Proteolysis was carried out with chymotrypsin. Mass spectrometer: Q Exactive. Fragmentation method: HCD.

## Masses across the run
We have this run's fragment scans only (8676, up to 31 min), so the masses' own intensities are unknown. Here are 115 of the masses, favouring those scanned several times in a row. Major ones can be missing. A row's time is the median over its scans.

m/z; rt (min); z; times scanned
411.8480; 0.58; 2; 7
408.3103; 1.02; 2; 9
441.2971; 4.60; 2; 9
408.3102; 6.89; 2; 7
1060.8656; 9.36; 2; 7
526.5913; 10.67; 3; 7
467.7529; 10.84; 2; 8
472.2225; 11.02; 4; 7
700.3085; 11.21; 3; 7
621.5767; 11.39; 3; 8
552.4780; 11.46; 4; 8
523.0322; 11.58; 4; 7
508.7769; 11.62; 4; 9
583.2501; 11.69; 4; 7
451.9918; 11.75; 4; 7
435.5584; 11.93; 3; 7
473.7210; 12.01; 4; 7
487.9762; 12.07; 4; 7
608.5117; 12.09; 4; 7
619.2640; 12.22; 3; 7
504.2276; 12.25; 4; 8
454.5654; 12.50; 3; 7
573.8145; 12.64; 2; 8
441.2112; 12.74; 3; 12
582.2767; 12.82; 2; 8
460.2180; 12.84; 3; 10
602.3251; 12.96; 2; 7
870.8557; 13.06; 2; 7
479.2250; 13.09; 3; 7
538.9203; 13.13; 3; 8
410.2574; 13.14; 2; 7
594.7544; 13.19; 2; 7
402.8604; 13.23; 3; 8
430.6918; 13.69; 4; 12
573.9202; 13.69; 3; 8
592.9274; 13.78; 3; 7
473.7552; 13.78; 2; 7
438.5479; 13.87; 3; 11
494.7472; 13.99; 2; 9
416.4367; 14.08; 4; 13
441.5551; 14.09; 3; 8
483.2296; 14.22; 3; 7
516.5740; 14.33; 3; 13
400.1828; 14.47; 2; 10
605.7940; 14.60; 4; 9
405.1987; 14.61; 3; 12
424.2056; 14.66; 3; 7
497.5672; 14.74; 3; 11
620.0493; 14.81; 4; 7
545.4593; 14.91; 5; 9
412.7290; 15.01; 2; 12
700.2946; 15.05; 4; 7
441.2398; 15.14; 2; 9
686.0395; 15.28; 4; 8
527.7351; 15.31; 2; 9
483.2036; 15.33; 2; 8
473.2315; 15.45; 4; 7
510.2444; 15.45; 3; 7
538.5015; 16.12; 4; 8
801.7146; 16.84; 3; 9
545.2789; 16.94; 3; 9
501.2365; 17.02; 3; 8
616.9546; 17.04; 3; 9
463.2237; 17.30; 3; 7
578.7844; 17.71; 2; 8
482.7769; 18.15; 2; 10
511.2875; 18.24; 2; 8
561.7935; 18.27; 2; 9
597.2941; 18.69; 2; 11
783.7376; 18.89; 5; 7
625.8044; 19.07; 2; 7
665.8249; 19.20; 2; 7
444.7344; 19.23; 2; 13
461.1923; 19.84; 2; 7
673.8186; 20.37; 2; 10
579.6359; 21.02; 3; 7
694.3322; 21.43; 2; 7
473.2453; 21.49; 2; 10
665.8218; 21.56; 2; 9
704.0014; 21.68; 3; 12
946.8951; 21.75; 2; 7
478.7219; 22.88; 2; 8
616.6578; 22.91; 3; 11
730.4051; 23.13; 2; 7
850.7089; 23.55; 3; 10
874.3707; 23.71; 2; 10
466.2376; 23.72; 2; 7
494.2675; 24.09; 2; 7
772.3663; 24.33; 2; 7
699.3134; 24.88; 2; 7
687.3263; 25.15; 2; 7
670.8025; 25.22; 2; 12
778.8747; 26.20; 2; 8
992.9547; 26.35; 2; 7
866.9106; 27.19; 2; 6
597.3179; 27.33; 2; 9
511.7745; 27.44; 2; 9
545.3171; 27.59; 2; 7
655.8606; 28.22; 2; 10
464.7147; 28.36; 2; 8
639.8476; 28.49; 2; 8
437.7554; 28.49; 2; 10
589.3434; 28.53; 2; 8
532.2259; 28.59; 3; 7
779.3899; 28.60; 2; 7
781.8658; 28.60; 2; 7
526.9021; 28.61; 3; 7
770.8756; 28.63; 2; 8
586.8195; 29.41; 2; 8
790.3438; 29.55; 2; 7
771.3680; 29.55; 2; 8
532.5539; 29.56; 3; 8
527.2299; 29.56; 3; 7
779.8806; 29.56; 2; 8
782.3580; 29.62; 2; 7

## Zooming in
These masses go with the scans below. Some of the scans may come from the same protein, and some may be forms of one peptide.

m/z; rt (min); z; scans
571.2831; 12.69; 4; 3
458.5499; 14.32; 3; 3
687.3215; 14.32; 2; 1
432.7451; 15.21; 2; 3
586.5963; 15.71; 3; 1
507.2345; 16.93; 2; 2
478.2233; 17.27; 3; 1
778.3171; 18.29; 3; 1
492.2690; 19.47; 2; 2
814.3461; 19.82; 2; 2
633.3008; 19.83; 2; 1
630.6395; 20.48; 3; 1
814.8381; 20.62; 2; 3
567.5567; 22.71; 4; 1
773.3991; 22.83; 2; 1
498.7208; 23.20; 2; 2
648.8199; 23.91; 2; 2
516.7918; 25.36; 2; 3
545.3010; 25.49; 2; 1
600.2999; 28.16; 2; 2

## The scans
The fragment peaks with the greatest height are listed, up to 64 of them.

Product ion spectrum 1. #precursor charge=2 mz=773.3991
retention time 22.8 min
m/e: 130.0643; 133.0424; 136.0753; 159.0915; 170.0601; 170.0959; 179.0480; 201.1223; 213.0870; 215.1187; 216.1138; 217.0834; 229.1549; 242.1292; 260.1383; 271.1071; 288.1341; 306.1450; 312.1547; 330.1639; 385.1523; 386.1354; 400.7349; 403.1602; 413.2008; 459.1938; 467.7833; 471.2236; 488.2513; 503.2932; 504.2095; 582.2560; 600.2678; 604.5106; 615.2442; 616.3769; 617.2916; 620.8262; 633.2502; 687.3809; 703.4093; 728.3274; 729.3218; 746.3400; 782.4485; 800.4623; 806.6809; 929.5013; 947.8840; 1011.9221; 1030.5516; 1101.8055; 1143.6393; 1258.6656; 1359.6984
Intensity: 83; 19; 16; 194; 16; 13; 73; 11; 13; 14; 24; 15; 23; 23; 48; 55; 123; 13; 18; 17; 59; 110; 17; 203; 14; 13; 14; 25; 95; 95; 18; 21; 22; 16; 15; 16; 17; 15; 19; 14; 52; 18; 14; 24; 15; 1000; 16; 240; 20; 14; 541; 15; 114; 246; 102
Rank 1: WTDITEPSIGRASL
Reliability: 99%
Next best: none in contention
Fragment annotation: {"y5": 503.2932, "y6": 616.3769, "y7": 703.4093, "y8": 800.4623, "y8^2": 400.7349, "y9": 929.5013, "y10": 1030.5516, "y11": 1143.6393, "y12": 1258.6656, "y13": 1359.6984, "b2": 288.1341, "b3": 403.1602, "b5": 617.2916, "b6": 746.3400, "y2-H2O": 201.1223, "y8-H2O": 782.4485, "y12-H2O^2": 620.8262, "b3-H2O": 385.1523, "b6-H2O": 728.3274, "a2": 260.1383, "TD internal": 217.0834, "TDI-H2O internal": 312.1547, "TDI internal": 330.1639, "imm(W)": 159.0915}

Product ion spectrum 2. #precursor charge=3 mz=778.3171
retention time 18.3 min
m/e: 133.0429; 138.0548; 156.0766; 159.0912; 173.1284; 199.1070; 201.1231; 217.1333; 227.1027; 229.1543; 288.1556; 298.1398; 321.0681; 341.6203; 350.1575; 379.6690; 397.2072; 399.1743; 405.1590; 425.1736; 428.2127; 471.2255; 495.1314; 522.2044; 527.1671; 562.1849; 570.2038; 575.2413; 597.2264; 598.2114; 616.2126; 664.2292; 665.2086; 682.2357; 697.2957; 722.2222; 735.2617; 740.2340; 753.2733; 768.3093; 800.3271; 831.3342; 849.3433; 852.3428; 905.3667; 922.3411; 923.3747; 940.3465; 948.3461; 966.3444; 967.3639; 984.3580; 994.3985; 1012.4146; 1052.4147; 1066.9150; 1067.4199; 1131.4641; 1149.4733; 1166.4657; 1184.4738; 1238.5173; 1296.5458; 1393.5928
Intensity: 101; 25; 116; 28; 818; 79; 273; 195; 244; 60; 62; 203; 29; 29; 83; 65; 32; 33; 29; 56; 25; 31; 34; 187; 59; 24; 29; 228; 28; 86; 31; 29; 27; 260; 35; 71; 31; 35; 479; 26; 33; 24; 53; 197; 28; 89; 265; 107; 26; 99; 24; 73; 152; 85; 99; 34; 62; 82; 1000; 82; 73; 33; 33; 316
Rank 1: TVSGTSSC(cam)C(cam)PFPEAVAC(cam)GDGHH
Reliability: 99%
Next best: none in contention
Fragment annotation: {"y1": 156.0766, "y3": 350.1575, "y5": 522.2044, "y6": 682.2357, "y6^2": 341.6203, "y7": 753.2733, "y8": 852.3428, "y9": 923.3747, "y10": 1052.4147, "y11": 1149.4733, "y11^2": 575.2413, "y12": 1296.5458, "y13": 1393.5928, "y13^2": 697.2957, "y20^2": 1066.9150, "b2": 201.1231, "b3": 288.1556, "b9": 940.3465, "b11": 1184.4738, "y6-H2O": 664.2292, "y7-H2O": 735.2617, "y9-H2O": 905.3667, "y11-H2O": 1131.4641, "y14-H2O^2": 768.3093, "b5-H2O": 428.2127, "b9-H2O": 922.3411, "b11-H2O": 1166.4657, "a2": 173.1284, "PE-CO internal": 199.1070, "PE internal": 227.1027, "PEA internal": 298.1398, "C(cam)C(cam) internal": 321.0681, "PEAV internal": 397.2072, "C(cam)PF internal": 405.1590, "PFPE internal": 471.2255, "SSC(cam)C(cam) internal": 495.1314, "imm(C(cam))": 133.0429, "y20^2 isotope": 1067.4199}

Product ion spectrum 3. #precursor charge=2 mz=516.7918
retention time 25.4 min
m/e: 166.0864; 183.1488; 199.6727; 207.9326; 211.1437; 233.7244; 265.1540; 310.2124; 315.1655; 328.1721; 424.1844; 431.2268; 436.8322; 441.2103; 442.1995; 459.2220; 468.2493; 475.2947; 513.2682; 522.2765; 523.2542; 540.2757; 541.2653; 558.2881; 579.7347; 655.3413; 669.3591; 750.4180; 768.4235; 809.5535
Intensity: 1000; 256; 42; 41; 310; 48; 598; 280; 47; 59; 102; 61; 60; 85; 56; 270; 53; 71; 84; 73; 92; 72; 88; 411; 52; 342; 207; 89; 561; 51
Rank 1: VGSSQVPIVF
Reliability: 99%
Next best: none in contention
Fragment annotation: {"y1": 166.0864, "y2": 265.1540, "y4": 475.2947, "b5": 459.2220, "b6": 558.2881, "b7": 655.3413, "b8": 768.4235, "b5-H2O": 441.2103, "b5-NH3": 442.1995, "b6-H2O": 540.2757, "b6-NH3": 541.2653, "b8-H2O": 750.4180, "a5": 431.2268, "PI-CO internal": 183.1488, "PI internal": 211.1437, "VPI internal": 310.2124, "SQV internal": 315.1655}

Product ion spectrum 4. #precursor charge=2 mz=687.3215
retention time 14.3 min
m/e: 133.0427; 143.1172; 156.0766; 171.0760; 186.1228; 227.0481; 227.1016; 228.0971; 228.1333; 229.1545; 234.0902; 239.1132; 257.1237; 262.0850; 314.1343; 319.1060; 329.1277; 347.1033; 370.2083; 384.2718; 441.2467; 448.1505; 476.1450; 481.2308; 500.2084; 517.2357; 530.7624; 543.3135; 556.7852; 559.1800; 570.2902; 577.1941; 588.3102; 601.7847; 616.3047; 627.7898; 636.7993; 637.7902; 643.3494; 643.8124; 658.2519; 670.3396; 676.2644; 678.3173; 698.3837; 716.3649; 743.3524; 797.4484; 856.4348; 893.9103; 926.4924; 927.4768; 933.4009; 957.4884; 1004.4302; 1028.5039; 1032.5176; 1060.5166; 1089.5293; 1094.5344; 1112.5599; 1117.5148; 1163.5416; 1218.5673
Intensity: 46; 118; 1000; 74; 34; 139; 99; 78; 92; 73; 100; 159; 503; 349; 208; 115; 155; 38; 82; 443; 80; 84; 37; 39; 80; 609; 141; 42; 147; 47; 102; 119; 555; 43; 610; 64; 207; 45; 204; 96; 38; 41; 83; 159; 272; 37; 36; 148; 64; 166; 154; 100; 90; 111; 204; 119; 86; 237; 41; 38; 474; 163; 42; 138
Rank 1: TC(cam)GEEVKEAITH
Reliability: 99%
Next best: none in contention
Fragment annotation: {"y1": 156.0766, "y2": 257.1237, "y3": 370.2083, "y4": 441.2467, "y5": 570.2902, "y6": 698.3837, "y7": 797.4484, "y8": 926.4924, "y10": 1112.5599, "y10^2": 556.7852, "y11^2": 636.7993, "b2": 262.0850, "b3": 319.1060, "b4": 448.1505, "b5": 577.1941, "b6": 676.2644, "b8": 933.4009, "b9": 1004.4302, "b10": 1117.5148, "b11": 1218.5673, "y2-H2O": 239.1132, "y10-H2O": 1094.5344, "y11-H2O^2": 627.7898, "b5-H2O": 559.1800, "b6-H2O": 658.2519, "a2": 234.0902, "a10": 1089.5293, "p-H2O^2": 678.3173, "C(cam)GE internal": 347.1033, "C(cam)GEE internal": 476.1450, "imm(C(cam))": 133.0427}

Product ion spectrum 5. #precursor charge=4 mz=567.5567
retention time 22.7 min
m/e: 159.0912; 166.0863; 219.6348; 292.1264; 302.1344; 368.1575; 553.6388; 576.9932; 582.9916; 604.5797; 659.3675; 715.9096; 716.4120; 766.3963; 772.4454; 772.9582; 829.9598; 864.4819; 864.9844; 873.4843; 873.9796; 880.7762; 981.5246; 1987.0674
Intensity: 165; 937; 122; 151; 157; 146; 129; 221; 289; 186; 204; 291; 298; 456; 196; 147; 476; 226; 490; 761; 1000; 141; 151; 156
Rank 1: RLEKEVGTPHGIILDSVDAAF
Reliability: 90%
Next best: none in contention
Fragment annotation: {"y1": 166.0863, "b12^2": 659.3675, "b13^2": 715.9096, "b14^2": 772.4454, "b15^2": 829.9598, "b15^3": 553.6388, "b16^2": 873.4843, "b16-H2O^2": 864.4819, "b16-NH3^2": 864.9844, "DSV internal": 302.1344, "b13^2 isotope": 716.4120, "b16^2 isotope": 873.9796}

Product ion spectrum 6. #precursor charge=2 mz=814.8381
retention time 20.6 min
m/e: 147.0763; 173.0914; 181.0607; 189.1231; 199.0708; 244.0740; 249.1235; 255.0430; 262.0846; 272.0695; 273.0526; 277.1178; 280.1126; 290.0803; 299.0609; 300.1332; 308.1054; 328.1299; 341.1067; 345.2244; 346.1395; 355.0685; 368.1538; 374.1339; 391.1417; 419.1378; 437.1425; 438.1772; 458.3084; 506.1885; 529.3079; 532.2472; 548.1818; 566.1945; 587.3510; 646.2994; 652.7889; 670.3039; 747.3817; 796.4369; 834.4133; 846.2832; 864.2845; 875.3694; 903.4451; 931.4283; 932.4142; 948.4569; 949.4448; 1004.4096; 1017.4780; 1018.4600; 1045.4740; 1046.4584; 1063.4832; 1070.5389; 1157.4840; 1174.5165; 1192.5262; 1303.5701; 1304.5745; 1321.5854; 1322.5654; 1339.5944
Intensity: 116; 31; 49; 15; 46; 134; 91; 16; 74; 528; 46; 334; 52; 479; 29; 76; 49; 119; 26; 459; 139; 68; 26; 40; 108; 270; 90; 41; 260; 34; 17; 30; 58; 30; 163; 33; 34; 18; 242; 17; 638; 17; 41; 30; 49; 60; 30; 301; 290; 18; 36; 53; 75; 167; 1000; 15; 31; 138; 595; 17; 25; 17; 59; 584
Rank 1: EC(cam)FENN(deam)SC(cam)EIRGL
Reliability: 75%
Next best: EC(cam)FEN(deam)NSC(cam)EIRGL (25%)
Fragment annotation for the first candidate: {"y2": 189.1231, "y3": 345.2244, "y4": 458.3084, "y5": 587.3510, "y6": 747.3817, "y7": 834.4133, "y8": 949.4448, "y9": 1063.4832, "y9^2": 532.2472, "y10": 1192.5262, "y11": 1339.5944, "y11^2": 670.3039, "b2": 290.0803, "b4": 566.1945, "y8-H2O": 931.4283, "y8-NH3": 932.4142, "y9-H2O": 1045.4740, "y9-NH3": 1046.4584, "y10-H2O": 1174.5165, "y11-H2O": 1321.5854, "y11-NH3": 1322.5654, "b2-H2O": 272.0695, "b3-H2O": 419.1378, "b4-H2O": 548.1818, "b7-H2O": 864.2845, "a2": 262.0846, "FE-CO internal": 249.1235, "FE internal": 277.1178, "C(cam)F-CO internal": 280.1126, "C(cam)F internal": 308.1054, "FENN(deam) internal": 506.1885}

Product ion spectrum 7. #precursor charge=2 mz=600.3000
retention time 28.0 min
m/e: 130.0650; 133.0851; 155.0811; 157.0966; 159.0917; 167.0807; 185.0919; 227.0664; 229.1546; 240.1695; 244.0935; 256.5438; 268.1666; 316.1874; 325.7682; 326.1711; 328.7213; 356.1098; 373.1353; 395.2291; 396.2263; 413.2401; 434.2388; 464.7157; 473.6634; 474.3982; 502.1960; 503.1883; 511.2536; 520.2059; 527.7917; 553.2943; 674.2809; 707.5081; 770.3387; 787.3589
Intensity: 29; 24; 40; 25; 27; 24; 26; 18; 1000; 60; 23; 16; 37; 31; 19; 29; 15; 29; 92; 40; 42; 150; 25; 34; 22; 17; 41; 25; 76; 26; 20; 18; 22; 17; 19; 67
Rank 1: QDEFPGIPSPL
Reliability: 99%
Next best: none in contention
Fragment annotation: {"y2": 229.1546, "y3": 316.1874, "y4": 413.2401, "b2": 244.0935, "b3": 373.1353, "b4": 520.2059, "b6": 674.2809, "b7": 787.3589, "y4-H2O": 395.2291, "b2-NH3": 227.0664, "b3-NH3": 356.1098, "b4-H2O": 502.1960, "b7-NH3": 770.3387, "PG internal": 155.0811, "PS-CO internal": 157.0966, "PS-H2O internal": 167.0807, "PS internal": 185.0919, "PGI internal": 268.1666}

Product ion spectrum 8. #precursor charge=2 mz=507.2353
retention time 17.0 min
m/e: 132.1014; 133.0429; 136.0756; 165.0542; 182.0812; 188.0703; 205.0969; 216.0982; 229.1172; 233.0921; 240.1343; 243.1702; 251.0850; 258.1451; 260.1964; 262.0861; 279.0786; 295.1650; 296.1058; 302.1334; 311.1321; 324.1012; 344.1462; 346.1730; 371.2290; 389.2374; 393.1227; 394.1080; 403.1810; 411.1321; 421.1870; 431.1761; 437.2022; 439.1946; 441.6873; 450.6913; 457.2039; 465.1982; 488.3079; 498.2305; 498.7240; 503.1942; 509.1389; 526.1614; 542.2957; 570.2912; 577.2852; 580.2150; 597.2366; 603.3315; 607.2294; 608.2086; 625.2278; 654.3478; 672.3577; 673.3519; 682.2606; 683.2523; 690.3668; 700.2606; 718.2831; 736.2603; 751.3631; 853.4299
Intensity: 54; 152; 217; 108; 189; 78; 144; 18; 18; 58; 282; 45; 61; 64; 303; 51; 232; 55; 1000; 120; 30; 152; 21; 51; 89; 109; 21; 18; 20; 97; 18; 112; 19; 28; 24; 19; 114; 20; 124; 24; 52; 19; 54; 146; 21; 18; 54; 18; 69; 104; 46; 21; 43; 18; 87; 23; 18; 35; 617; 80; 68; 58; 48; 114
Rank 1: C(cam)YSDVEKL
Reliability: 99%
Next best: none in contention
Fragment annotation: {"y1": 132.1014, "y2": 260.1964, "y3": 389.2374, "y4": 488.3079, "y5": 603.3315, "y6": 690.3668, "y7": 853.4299, "b2": 324.1012, "b3": 411.1321, "b4": 526.1614, "b5": 625.2278, "b7^2": 441.6873, "y2-NH3": 243.1702, "y3-H2O": 371.2290, "y6-H2O": 672.3577, "b3-H2O": 393.1227, "b6-H2O": 736.2603, "a1": 133.0429, "a2": 296.1058, "a5": 597.2366, "p-H2O^2": 498.2305, "p-NH3^2": 498.7240, "VE internal": 229.1172, "EK-H2O internal": 240.1343, "EK internal": 258.1451, "SDV internal": 302.1334, "DVE internal": 344.1462, "SDVE internal": 431.1761, "YSDV internal": 465.1982, "imm(Y)": 136.0756}

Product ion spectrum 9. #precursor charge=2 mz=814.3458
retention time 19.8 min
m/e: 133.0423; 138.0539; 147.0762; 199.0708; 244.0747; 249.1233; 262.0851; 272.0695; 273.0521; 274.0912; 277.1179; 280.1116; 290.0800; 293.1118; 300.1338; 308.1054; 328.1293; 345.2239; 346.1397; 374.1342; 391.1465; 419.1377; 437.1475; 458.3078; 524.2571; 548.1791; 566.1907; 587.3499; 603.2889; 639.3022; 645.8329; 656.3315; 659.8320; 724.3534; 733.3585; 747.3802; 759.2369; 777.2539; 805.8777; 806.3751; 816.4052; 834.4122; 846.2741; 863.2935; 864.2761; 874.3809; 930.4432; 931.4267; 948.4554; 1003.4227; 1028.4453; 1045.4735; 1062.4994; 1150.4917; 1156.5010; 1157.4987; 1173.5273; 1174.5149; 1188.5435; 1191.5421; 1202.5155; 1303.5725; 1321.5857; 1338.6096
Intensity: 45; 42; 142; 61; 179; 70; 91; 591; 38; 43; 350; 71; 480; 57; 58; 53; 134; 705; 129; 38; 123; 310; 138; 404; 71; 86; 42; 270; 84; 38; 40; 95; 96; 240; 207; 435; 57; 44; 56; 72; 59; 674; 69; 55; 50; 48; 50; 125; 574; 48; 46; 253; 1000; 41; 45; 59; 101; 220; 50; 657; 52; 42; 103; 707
Rank 1: EC(cam)FENNSC(cam)EIRGL
Reliability: 99%
Next best: none in contention
Fragment annotation: {"y3": 345.2239, "y4": 458.3078, "y5": 587.3499, "y6": 747.3802, "y7": 834.4122, "y8": 948.4554, "y9": 1062.4994, "y10": 1191.5421, "y11": 1338.6096, "b2": 290.0800, "b3": 437.1475, "b4": 566.1907, "y7-H2O": 816.4052, "y8-H2O": 930.4432, "y8-NH3": 931.4267, "y9-NH3": 1045.4735, "y10-H2O": 1173.5273, "y10-NH3": 1174.5149, "y11-NH3": 1321.5857, "b2-H2O": 272.0695, "b3-H2O": 419.1377, "b4-H2O": 548.1791, "b6-NH3": 777.2539, "b7-H2O": 863.2935, "b7-NH3": 864.2761, "a2": 262.0851, "FE-CO internal": 249.1233, "FE internal": 277.1179, "C(cam)F-CO internal": 280.1116, "C(cam)F internal": 308.1054, "imm(C(cam))": 133.0423}

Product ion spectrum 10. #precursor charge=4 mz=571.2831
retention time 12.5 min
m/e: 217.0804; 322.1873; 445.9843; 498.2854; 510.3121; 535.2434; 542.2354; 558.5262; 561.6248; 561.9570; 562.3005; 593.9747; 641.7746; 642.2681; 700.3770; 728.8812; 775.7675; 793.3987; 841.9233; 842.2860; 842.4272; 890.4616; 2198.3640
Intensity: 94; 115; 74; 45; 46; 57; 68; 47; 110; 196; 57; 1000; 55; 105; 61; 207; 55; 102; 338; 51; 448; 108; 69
Rank 1: TDATNPPEGPQDRSSQQKGRL
Reliability: 90%
Next best: none in contention
Fragment annotation: {"y12^2": 700.3770, "y13^2": 728.8812, "y14^2": 793.3987, "y15^2": 841.9233, "y15^3": 561.6248, "y16^2": 890.4616, "y16^3": 593.9747, "b2": 217.0804, "y15^3 isotope": 561.9570, "y15^2 isotope": 842.4272}

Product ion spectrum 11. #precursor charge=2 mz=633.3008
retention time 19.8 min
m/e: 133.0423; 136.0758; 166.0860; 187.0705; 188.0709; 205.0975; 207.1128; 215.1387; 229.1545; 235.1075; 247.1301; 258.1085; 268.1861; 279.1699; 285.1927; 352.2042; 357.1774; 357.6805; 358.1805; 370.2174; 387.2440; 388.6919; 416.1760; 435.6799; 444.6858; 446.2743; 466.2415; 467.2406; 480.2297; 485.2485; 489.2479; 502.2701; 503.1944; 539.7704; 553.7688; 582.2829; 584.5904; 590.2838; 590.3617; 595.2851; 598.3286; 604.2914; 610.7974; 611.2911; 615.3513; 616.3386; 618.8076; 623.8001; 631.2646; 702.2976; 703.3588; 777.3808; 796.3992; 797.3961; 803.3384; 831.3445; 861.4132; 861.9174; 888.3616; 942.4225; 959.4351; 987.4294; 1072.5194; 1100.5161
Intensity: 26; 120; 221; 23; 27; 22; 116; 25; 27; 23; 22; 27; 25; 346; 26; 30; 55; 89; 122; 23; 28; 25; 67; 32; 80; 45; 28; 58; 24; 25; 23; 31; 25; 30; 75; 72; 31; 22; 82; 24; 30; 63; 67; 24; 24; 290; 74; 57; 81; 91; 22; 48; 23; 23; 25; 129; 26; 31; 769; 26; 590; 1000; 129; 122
Rank 1: RGEC(cam)QAEGVLF
Reliability: 99%
Next best: none in contention
Fragment annotation: {"y1": 166.0860, "y2": 279.1699, "b4": 503.1944, "b5": 631.2646, "b6": 702.2976, "b7": 831.3445, "b7^2": 416.1760, "b8": 888.3616, "b8^2": 444.6858, "b9": 987.4294, "b10": 1100.5161, "b8-H2O^2": 435.6799, "a9": 959.4351, "a10": 1072.5194, "GE internal": 187.0705, "AEG internal": 258.1085, "AEGV internal": 357.1774, "imm(C(cam))": 133.0423}

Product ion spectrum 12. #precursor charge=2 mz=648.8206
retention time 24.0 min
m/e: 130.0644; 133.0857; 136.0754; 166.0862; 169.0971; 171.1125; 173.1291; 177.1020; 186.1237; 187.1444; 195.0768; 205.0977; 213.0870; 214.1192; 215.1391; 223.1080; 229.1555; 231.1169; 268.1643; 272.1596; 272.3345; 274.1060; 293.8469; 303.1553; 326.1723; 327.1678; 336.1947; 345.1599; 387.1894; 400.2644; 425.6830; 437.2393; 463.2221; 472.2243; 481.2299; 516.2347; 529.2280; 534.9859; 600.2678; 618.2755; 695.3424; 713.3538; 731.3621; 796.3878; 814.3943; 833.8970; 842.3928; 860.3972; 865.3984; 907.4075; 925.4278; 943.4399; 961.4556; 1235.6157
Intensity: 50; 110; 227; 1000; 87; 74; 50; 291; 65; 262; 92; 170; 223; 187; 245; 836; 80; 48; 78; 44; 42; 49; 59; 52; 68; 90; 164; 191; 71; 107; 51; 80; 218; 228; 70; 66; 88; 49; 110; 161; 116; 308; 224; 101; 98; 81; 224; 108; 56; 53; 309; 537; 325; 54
Rank 1: ESKSDALETLGF
Reliability: 99%
Next best: none in contention
Fragment annotation: {"y1": 166.0862, "y2": 223.1080, "y3": 336.1947, "y4": 437.2393, "b6": 618.2755, "b7": 731.3621, "b8": 860.3972, "b9": 961.4556, "b9^2": 481.2299, "y2-H2O": 205.0977, "b3-H2O": 327.1678, "b5-H2O": 529.2280, "b6-H2O": 600.2678, "b7-H2O": 713.3538, "b8-H2O": 842.3928, "b9-H2O": 943.4399, "b9-H2O^2": 472.2243, "LG internal": 171.1125, "TL-CO internal": 187.1444, "TL internal": 215.1391, "TLG internal": 272.1596, "SDA internal": 274.1060, "SDAL internal": 387.1894}

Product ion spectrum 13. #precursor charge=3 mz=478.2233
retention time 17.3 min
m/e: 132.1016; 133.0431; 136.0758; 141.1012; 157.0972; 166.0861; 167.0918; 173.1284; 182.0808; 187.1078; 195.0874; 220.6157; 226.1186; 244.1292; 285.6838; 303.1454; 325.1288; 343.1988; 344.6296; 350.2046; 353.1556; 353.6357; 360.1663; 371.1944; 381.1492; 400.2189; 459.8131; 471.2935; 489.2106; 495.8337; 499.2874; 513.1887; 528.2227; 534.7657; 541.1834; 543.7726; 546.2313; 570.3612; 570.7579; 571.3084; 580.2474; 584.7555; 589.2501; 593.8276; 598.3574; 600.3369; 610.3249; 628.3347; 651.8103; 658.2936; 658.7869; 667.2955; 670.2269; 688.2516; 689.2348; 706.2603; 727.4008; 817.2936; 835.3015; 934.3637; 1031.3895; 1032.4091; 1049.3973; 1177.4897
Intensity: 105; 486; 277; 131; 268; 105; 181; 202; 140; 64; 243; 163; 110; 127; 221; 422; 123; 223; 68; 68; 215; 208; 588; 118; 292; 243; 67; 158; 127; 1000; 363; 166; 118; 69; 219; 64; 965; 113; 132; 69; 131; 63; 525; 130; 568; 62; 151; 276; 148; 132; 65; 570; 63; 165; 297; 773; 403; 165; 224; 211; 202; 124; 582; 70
Rank 1: VGVKDVEC(cam)GEGHF
Reliability: 99%
Next best: none in contention
Fragment annotation: {"y1": 166.0861, "y2": 303.1454, "y3": 360.1663, "y4": 489.2106, "y5": 546.2313, "y6": 706.2603, "y6^2": 353.6357, "y7": 835.3015, "y8": 934.3637, "y9": 1049.3973, "y10": 1177.4897, "y10^2": 589.2501, "y12^2": 667.2955, "b2": 157.0972, "b5": 499.2874, "b6": 598.3574, "b7": 727.4008, "y5-H2O": 528.2227, "y6-H2O": 688.2516, "y6-H2O^2": 344.6296, "y7-H2O": 817.2936, "y9-H2O": 1031.3895, "y10-H2O^2": 580.2474, "y12-H2O^2": 658.2936, "y12-NH3^2": 658.7869, "a5": 471.2935, "a6": 570.3612, "GH-CO internal": 167.0918, "GH internal": 195.0874, "KD internal": 244.1292, "VKD internal": 343.1988, "GEGH internal": 381.1492, "GVKD internal": 400.2189, "imm(C(cam))": 133.0431}

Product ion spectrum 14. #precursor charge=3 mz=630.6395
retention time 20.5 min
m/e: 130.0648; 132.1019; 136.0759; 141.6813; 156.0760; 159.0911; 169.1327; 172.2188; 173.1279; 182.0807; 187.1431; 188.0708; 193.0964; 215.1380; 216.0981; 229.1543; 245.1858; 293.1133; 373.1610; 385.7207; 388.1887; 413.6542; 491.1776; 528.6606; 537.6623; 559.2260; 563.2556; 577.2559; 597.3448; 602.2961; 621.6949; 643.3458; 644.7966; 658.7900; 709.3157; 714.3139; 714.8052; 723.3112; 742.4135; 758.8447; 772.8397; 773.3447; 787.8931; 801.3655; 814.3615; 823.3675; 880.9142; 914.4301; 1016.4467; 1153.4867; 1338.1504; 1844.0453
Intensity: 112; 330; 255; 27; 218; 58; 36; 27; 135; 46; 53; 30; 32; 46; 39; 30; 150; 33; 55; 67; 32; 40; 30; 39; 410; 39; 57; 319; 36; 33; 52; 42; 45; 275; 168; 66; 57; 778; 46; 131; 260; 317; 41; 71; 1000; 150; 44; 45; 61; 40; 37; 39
Rank 1: SIRC(cam)PESGEHYEVTLL
Reliability: 90%
Next best: none in contention
Fragment annotation: {"y1": 132.1019, "y2": 245.1858, "b9": 1016.4467, "b10^2": 577.2559, "b11^2": 658.7900, "b12^2": 723.3112, "b13^2": 772.8397, "b14^2": 823.3675, "b14-H2O^2": 814.3615, "a2": 173.1279, "TL-CO internal": 187.1431, "TL internal": 215.1380, "YE internal": 293.1133, "imm(Y)": 136.0759, "b13^2 isotope": 773.3447}

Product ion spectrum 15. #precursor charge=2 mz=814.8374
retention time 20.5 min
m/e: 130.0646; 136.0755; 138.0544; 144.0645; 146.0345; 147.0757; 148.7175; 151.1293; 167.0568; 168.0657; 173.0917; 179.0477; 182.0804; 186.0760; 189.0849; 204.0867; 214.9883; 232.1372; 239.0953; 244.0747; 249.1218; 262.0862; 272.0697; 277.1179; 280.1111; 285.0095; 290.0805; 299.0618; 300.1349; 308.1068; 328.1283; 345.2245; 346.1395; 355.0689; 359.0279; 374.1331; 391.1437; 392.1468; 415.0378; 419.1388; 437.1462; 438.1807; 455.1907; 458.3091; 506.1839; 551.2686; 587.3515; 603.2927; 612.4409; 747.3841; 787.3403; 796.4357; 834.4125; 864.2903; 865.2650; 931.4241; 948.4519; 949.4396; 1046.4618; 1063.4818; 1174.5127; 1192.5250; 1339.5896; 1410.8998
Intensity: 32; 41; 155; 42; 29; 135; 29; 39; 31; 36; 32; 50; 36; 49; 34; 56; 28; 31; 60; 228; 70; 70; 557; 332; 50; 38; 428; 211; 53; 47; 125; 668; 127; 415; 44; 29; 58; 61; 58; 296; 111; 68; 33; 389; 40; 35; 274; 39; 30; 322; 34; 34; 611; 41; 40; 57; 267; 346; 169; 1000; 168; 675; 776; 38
Compared with scan 9, this peptide measures about 0.98 Da heavier. The peaks in common include scan 9's b2, b3, y3, y4, y5, y6, y7 and y8. Shifted by that mass: that scan's y9 to 1063.4818, y10 to 1192.5250, y11 to 1339.5896.
Rank 1: EC(cam)FEN(deam)NSC(cam)EIRGL
Reliability: 70%
Next best: EC(cam)FENN(deam)SC(cam)EIRGL (30%)
Fragment annotation for the first candidate: {"y3": 345.2245, "y4": 458.3091, "y5": 587.3515, "y6": 747.3841, "y7": 834.4125, "y8": 948.4519, "y9": 1063.4818, "y10": 1192.5250, "y11": 1339.5896, "b2": 290.0805, "b3": 437.1462, "y8-NH3": 931.4241, "y9-NH3": 1046.4618, "y10-H2O": 1174.5127, "b2-H2O": 272.0697, "b3-H2O": 419.1388, "b7-H2O": 864.2903, "b7-NH3": 865.2650, "a2": 262.0862, "FE-CO internal": 249.1218, "FE internal": 277.1179, "C(cam)F-CO internal": 280.1111, "C(cam)F internal": 308.1068, "FEN(deam)-H2O internal": 374.1331, "FEN(deam) internal": 392.1468, "FEN(deam)N internal": 506.1839}

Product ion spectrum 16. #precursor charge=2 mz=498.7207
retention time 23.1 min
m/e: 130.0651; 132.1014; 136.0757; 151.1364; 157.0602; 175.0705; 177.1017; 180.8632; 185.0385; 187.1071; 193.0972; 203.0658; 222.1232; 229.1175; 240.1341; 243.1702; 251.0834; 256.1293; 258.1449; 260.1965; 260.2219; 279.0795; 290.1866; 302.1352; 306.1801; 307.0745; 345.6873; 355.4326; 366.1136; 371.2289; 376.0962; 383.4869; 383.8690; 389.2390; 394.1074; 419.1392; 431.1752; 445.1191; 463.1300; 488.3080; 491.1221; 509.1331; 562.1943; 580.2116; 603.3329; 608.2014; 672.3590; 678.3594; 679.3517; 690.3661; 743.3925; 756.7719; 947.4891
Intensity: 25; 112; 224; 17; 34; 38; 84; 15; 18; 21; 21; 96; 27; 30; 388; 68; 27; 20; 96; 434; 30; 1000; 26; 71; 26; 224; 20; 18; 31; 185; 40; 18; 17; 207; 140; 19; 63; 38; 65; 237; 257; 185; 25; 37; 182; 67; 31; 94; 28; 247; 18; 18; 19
Against scan 8, the neutral mass is about 17.03 Da lighter. Shared peaks include scan 8's y1, y2, y3, y4, y5 and y6. Moved by the same mass: that scan's b2 to 307.0745, b3 to 394.1074, b4 to 509.1331, b5 to 608.2014.
Rank 1: C(pyrocam)YSDVEKL
Reliability: 75%
Next best: another sequence or form (25%)
Fragment annotation: {"y1": 132.1014, "y2": 260.1965, "y3": 389.2390, "y4": 488.3080, "y5": 603.3329, "y6": 690.3661, "y6^2": 345.6873, "b2": 307.0745, "b3": 394.1074, "b4": 509.1331, "b5": 608.2014, "y2-NH3": 243.1702, "y3-H2O": 371.2289, "y6-H2O": 672.3590, "b3-H2O": 376.0962, "b4-H2O": 491.1221, "a2": 279.0795, "a3": 366.1136, "SD-CO internal": 175.0705, "SD internal": 203.0658, "VE internal": 229.1175, "EK-H2O internal": 240.1341, "EK internal": 258.1449, "SDV internal": 302.1352, "SDVE internal": 431.1752, "imm(Y)": 136.0757}

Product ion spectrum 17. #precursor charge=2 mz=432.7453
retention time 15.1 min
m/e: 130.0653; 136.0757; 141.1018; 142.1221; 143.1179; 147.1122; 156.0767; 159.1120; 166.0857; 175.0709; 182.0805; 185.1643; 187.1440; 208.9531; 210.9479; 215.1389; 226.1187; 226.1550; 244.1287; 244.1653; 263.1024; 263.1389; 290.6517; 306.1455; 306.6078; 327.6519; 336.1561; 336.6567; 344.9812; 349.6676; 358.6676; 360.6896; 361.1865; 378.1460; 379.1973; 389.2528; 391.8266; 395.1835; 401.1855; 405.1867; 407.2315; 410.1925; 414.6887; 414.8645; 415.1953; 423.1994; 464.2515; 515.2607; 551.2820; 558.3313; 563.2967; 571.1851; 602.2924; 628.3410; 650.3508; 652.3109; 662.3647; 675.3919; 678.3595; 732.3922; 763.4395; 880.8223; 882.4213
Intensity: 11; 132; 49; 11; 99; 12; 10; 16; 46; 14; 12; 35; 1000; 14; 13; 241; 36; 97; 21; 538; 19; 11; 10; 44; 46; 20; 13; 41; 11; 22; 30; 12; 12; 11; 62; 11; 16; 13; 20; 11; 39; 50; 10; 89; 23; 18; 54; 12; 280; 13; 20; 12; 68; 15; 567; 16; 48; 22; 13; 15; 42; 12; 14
Rank 1: TLVSGYPK
Reliability: 99%
Next best: none in contention
Fragment annotation: {"y1": 147.1122, "y2": 244.1653, "y3": 407.2315, "y4": 464.2515, "y5": 551.2820, "y6": 650.3508, "y7": 763.4395, "b2": 215.1389, "y2-H2O": 226.1550, "a2": 187.1440, "VSG-H2O internal": 226.1187, "VSG internal": 244.1287, "imm(Y)": 136.0757}

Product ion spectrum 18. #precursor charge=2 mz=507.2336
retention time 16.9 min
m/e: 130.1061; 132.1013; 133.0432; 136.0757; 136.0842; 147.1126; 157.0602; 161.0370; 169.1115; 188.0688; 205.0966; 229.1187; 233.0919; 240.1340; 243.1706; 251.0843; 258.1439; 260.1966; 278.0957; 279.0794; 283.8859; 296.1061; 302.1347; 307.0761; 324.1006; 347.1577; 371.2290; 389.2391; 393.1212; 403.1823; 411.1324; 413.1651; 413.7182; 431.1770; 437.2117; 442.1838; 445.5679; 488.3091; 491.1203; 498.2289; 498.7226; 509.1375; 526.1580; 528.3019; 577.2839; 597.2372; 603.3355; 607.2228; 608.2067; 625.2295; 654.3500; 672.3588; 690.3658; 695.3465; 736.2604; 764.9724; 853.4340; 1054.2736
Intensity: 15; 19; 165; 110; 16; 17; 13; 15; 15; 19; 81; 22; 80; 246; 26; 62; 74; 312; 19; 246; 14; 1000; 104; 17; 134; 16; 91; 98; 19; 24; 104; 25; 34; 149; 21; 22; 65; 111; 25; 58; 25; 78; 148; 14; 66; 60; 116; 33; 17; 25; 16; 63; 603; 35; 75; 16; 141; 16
Same precursor as scan 8 and at about the same time. Recurring here: scan 8's b5, y1, y2, y3, y4, y5, y6 and y7.
Rank 1: C(cam)YSDVEKL
Reliability: 99%
Next best: none in contention
Fragment annotation: {"y1": 132.1013, "y2": 260.1966, "y3": 389.2391, "y4": 488.3091, "y5": 603.3355, "y6": 690.3658, "y7": 853.4340, "b2": 324.1006, "b3": 411.1324, "b4": 526.1580, "b5": 625.2295, "y2-NH3": 243.1706, "y3-H2O": 371.2290, "y6-H2O": 672.3588, "b3-H2O": 393.1212, "b5-H2O": 607.2228, "b6-H2O": 736.2604, "a1": 133.0432, "a2": 296.1061, "a5": 597.2372, "p-H2O^2": 498.2289, "p-NH3^2": 498.7226, "VE internal": 229.1187, "EK-H2O internal": 240.1340, "EK internal": 258.1439, "SDV internal": 302.1347, "SDVE internal": 431.1770, "imm(Y)": 136.0757}

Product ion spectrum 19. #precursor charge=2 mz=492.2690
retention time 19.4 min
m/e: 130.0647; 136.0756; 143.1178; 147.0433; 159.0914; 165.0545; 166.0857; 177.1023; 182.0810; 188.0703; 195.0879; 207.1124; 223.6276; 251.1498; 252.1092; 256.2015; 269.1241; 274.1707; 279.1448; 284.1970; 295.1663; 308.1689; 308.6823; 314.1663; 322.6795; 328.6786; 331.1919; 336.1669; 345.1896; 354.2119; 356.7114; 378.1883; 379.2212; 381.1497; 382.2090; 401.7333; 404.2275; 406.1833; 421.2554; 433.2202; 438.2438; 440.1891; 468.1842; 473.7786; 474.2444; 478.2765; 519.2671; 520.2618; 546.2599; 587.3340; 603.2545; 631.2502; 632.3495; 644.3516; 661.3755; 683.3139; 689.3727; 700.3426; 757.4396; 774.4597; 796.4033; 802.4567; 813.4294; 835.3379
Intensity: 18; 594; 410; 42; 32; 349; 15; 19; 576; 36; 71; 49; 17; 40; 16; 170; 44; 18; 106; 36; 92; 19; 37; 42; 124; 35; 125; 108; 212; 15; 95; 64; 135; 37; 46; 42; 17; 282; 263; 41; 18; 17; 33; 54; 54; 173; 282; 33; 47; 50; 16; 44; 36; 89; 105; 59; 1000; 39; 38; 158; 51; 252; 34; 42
Rank 1: (cam)-LIHGPNLY
Reliability: 85%
Next best: another sequence or form (15%)
Fragment annotation: {"y1": 182.0810, "y2": 295.1663, "y6": 700.3426, "y7": 813.4294, "b2": 284.1970, "b3": 421.2554, "b4": 478.2765, "b6": 689.3727, "b6^2": 345.1896, "b7": 802.4567, "b7^2": 401.7333, "y5-NH3": 546.2599, "y6-NH3": 683.3139, "y7-NH3": 796.4033, "a1": 143.1178, "a2": 256.2015, "a6": 661.3755, "a7": 774.4597, "HG internal": 195.0879, "IH internal": 251.1498, "GPN internal": 269.1241, "IHG internal": 308.1689, "GPNL internal": 382.2090, "HGPN internal": 406.1833, "imm(Y)": 136.0756}

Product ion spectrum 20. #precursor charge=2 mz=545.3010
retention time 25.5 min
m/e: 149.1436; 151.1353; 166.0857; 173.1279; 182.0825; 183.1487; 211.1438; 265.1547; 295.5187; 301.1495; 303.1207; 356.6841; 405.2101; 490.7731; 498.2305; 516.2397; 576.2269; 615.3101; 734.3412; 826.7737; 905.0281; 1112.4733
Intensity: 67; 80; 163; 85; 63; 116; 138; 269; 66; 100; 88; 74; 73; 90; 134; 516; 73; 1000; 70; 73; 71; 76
Compared with scan 3, the neutral mass is about 57.02 Da heavier. Shared peaks include scan 3's y1 and y2. Shifted by that mass: that scan's b5 to 516.2397, b6 to 615.3101.
Rank 1: (cam)-VGSSQVPIVF
Reliability: 75%
Next best: another sequence or form (25%)
Fragment annotation: {"y1": 166.0857, "y2": 265.1547, "b3": 301.1495, "b5": 516.2397, "b6": 615.3101, "b5-H2O": 498.2305, "PI-CO internal": 183.1487, "PI internal": 211.1438}

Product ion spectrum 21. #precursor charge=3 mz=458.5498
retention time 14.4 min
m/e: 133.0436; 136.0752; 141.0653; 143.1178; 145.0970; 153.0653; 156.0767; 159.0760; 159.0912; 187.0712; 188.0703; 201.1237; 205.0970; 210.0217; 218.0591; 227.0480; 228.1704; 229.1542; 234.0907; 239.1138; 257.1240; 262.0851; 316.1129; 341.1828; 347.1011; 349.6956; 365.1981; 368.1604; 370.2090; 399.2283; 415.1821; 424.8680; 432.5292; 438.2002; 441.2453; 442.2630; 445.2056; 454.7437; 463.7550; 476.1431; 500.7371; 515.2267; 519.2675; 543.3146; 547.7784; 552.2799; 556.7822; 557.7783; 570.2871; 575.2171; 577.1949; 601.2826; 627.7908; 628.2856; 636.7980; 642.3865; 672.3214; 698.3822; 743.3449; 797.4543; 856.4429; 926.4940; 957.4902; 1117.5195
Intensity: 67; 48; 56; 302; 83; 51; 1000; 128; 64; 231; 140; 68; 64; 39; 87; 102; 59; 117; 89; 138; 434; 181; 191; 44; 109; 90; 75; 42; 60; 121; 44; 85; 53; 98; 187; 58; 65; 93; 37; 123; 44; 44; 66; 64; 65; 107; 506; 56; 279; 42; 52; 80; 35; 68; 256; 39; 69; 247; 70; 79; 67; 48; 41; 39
Same neutral mass as scan 4, in a different charge state and at about the same time. Recurring here: scan 4's y3, y4, y5, y6, y7, y8, y10^2 and y11^2.
Rank 1: TC(cam)GEEVKEAITH
Reliability: 99%
Next best: none in contention
Fragment annotation: {"y1": 156.0767, "y2": 257.1240, "y3": 370.2090, "y4": 441.2453, "y5": 570.2871, "y6": 698.3822, "y6^2": 349.6956, "y7": 797.4543, "y7^2": 399.2283, "y8": 926.4940, "y8^2": 463.7550, "y10^2": 556.7822, "y11^2": 636.7980, "y11^3": 424.8680, "b2": 262.0851, "b5": 577.1949, "b10": 1117.5195, "y2-H2O": 239.1138, "y5-H2O": 552.2799, "y6-NH3^2": 341.1828, "y8-H2O^2": 454.7437, "y9-H2O^2": 519.2675, "y10-H2O^2": 547.7784, "y11-H2O^2": 627.7908, "y11-NH3^2": 628.2856, "a2": 234.0907, "GE-CO internal": 159.0760, "GE internal": 187.0712, "C(cam)G internal": 218.0591, "VK internal": 228.1704, "GEE internal": 316.1129, "C(cam)GE internal": 347.1011, "GEEV internal": 415.1821, "KEAI internal": 442.2630, "C(cam)GEE internal": 476.1431, "imm(C(cam))": 133.0436}

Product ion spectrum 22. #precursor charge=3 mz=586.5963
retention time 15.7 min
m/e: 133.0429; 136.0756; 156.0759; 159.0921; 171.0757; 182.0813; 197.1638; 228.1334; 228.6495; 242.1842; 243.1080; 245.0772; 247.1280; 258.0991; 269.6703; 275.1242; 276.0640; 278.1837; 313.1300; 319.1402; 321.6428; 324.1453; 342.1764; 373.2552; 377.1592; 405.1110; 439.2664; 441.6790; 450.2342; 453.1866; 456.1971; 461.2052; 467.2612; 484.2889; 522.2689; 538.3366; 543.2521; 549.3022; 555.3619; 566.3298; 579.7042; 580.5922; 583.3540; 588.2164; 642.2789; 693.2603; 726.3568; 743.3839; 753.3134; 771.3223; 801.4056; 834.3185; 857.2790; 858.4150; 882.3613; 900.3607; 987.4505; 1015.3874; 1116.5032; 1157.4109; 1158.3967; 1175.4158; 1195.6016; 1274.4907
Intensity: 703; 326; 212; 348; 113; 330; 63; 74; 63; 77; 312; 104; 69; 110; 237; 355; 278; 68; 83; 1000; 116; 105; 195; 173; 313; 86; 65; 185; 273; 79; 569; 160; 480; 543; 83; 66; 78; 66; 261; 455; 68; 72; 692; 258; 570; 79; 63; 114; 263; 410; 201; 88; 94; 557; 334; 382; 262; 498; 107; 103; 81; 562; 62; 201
Rank 1: KLNQVC(cam)DEEWHHY
Reliability: 99%
Next best: none in contention
Fragment annotation: {"y1": 182.0813, "y2": 319.1402, "y3": 456.1971, "y4": 642.2789, "y4^2": 321.6428, "y5": 771.3223, "y6": 900.3607, "y7": 1015.3874, "y8": 1175.4158, "y8^2": 588.2164, "y9": 1274.4907, "b2": 242.1842, "b4": 484.2889, "b5": 583.3540, "b6": 743.3839, "b7": 858.4150, "b8": 987.4505, "b9": 1116.5032, "y5-H2O": 753.3134, "y5-H2O^2": 377.1592, "y6-H2O": 882.3613, "y6-H2O^2": 441.6790, "y8-H2O": 1157.4109, "y10-NH3^2": 693.2603, "b4-NH3": 467.2612, "b5-NH3": 566.3298, "b6-NH3": 726.3568, "a5": 555.3619, "p-H2O^3": 580.5922, "LN internal": 228.1334, "NQ internal": 243.1080, "DE internal": 245.0772, "HH-CO internal": 247.1280, "HH internal": 275.1242, "C(cam)D internal": 276.0640, "WH internal": 324.1453, "NQV internal": 342.1764, "EWH internal": 453.1866, "WHH internal": 461.2052, "imm(C(cam))": 133.0429, "imm(Y)": 136.0756, "imm(W)": 159.0921}

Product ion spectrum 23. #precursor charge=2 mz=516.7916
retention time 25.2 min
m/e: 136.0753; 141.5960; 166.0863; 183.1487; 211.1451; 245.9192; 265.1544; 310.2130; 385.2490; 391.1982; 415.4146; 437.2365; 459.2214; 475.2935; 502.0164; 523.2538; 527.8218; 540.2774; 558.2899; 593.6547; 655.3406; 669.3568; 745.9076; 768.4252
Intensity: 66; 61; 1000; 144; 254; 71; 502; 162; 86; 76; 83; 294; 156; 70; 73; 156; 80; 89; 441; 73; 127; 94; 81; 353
The same precursor as scan 3 and at about the same time. Recurring here: scan 3's b5, b6, b7, b8, y1, y2 and y4.
Rank 1: VGSSQVPIVF
Reliability: 99%
Next best: none in contention
Fragment annotation: {"y1": 166.0863, "y2": 265.1544, "y4": 475.2935, "b5": 459.2214, "b6": 558.2899, "b7": 655.3406, "b8": 768.4252, "b6-H2O": 540.2774, "PI-CO internal": 183.1487, "PI internal": 211.1451, "VPI internal": 310.2130}

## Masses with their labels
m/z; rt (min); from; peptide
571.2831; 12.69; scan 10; TDATNPPEGPQDRSSQQKGRL
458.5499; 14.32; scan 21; TC(cam)GEEVKEAITH
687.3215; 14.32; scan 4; TC(cam)GEEVKEAITH
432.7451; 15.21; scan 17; TLVSGYPK
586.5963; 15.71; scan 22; KLNQVC(cam)DEEWHHY
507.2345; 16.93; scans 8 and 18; C(cam)YSDVEKL
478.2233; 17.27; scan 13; VGVKDVEC(cam)GEGHF
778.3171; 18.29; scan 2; TVSGTSSC(cam)C(cam)PFPEAVAC(cam)GDGHH
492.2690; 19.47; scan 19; (cam)-LIHGPNLY
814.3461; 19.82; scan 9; EC(cam)FENNSC(cam)EIRGL
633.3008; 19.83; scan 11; RGEC(cam)QAEGVLF
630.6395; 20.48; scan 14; SIRC(cam)PESGEHYEVTLL
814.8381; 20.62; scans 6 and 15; EC(cam)FENN(deam)SC(cam)EIRGL (site uncertain)
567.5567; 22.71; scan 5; RLEKEVGTPHGIILDSVDAAF
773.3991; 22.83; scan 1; WTDITEPSIGRASL
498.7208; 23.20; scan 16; C(pyrocam)YSDVEKL (uncertain)
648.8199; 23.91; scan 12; ESKSDALETLGF
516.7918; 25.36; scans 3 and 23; VGSSQVPIVF
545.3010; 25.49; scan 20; (cam)-VGSSQVPIVF (uncertain)
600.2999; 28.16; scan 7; QDEFPGIPSPL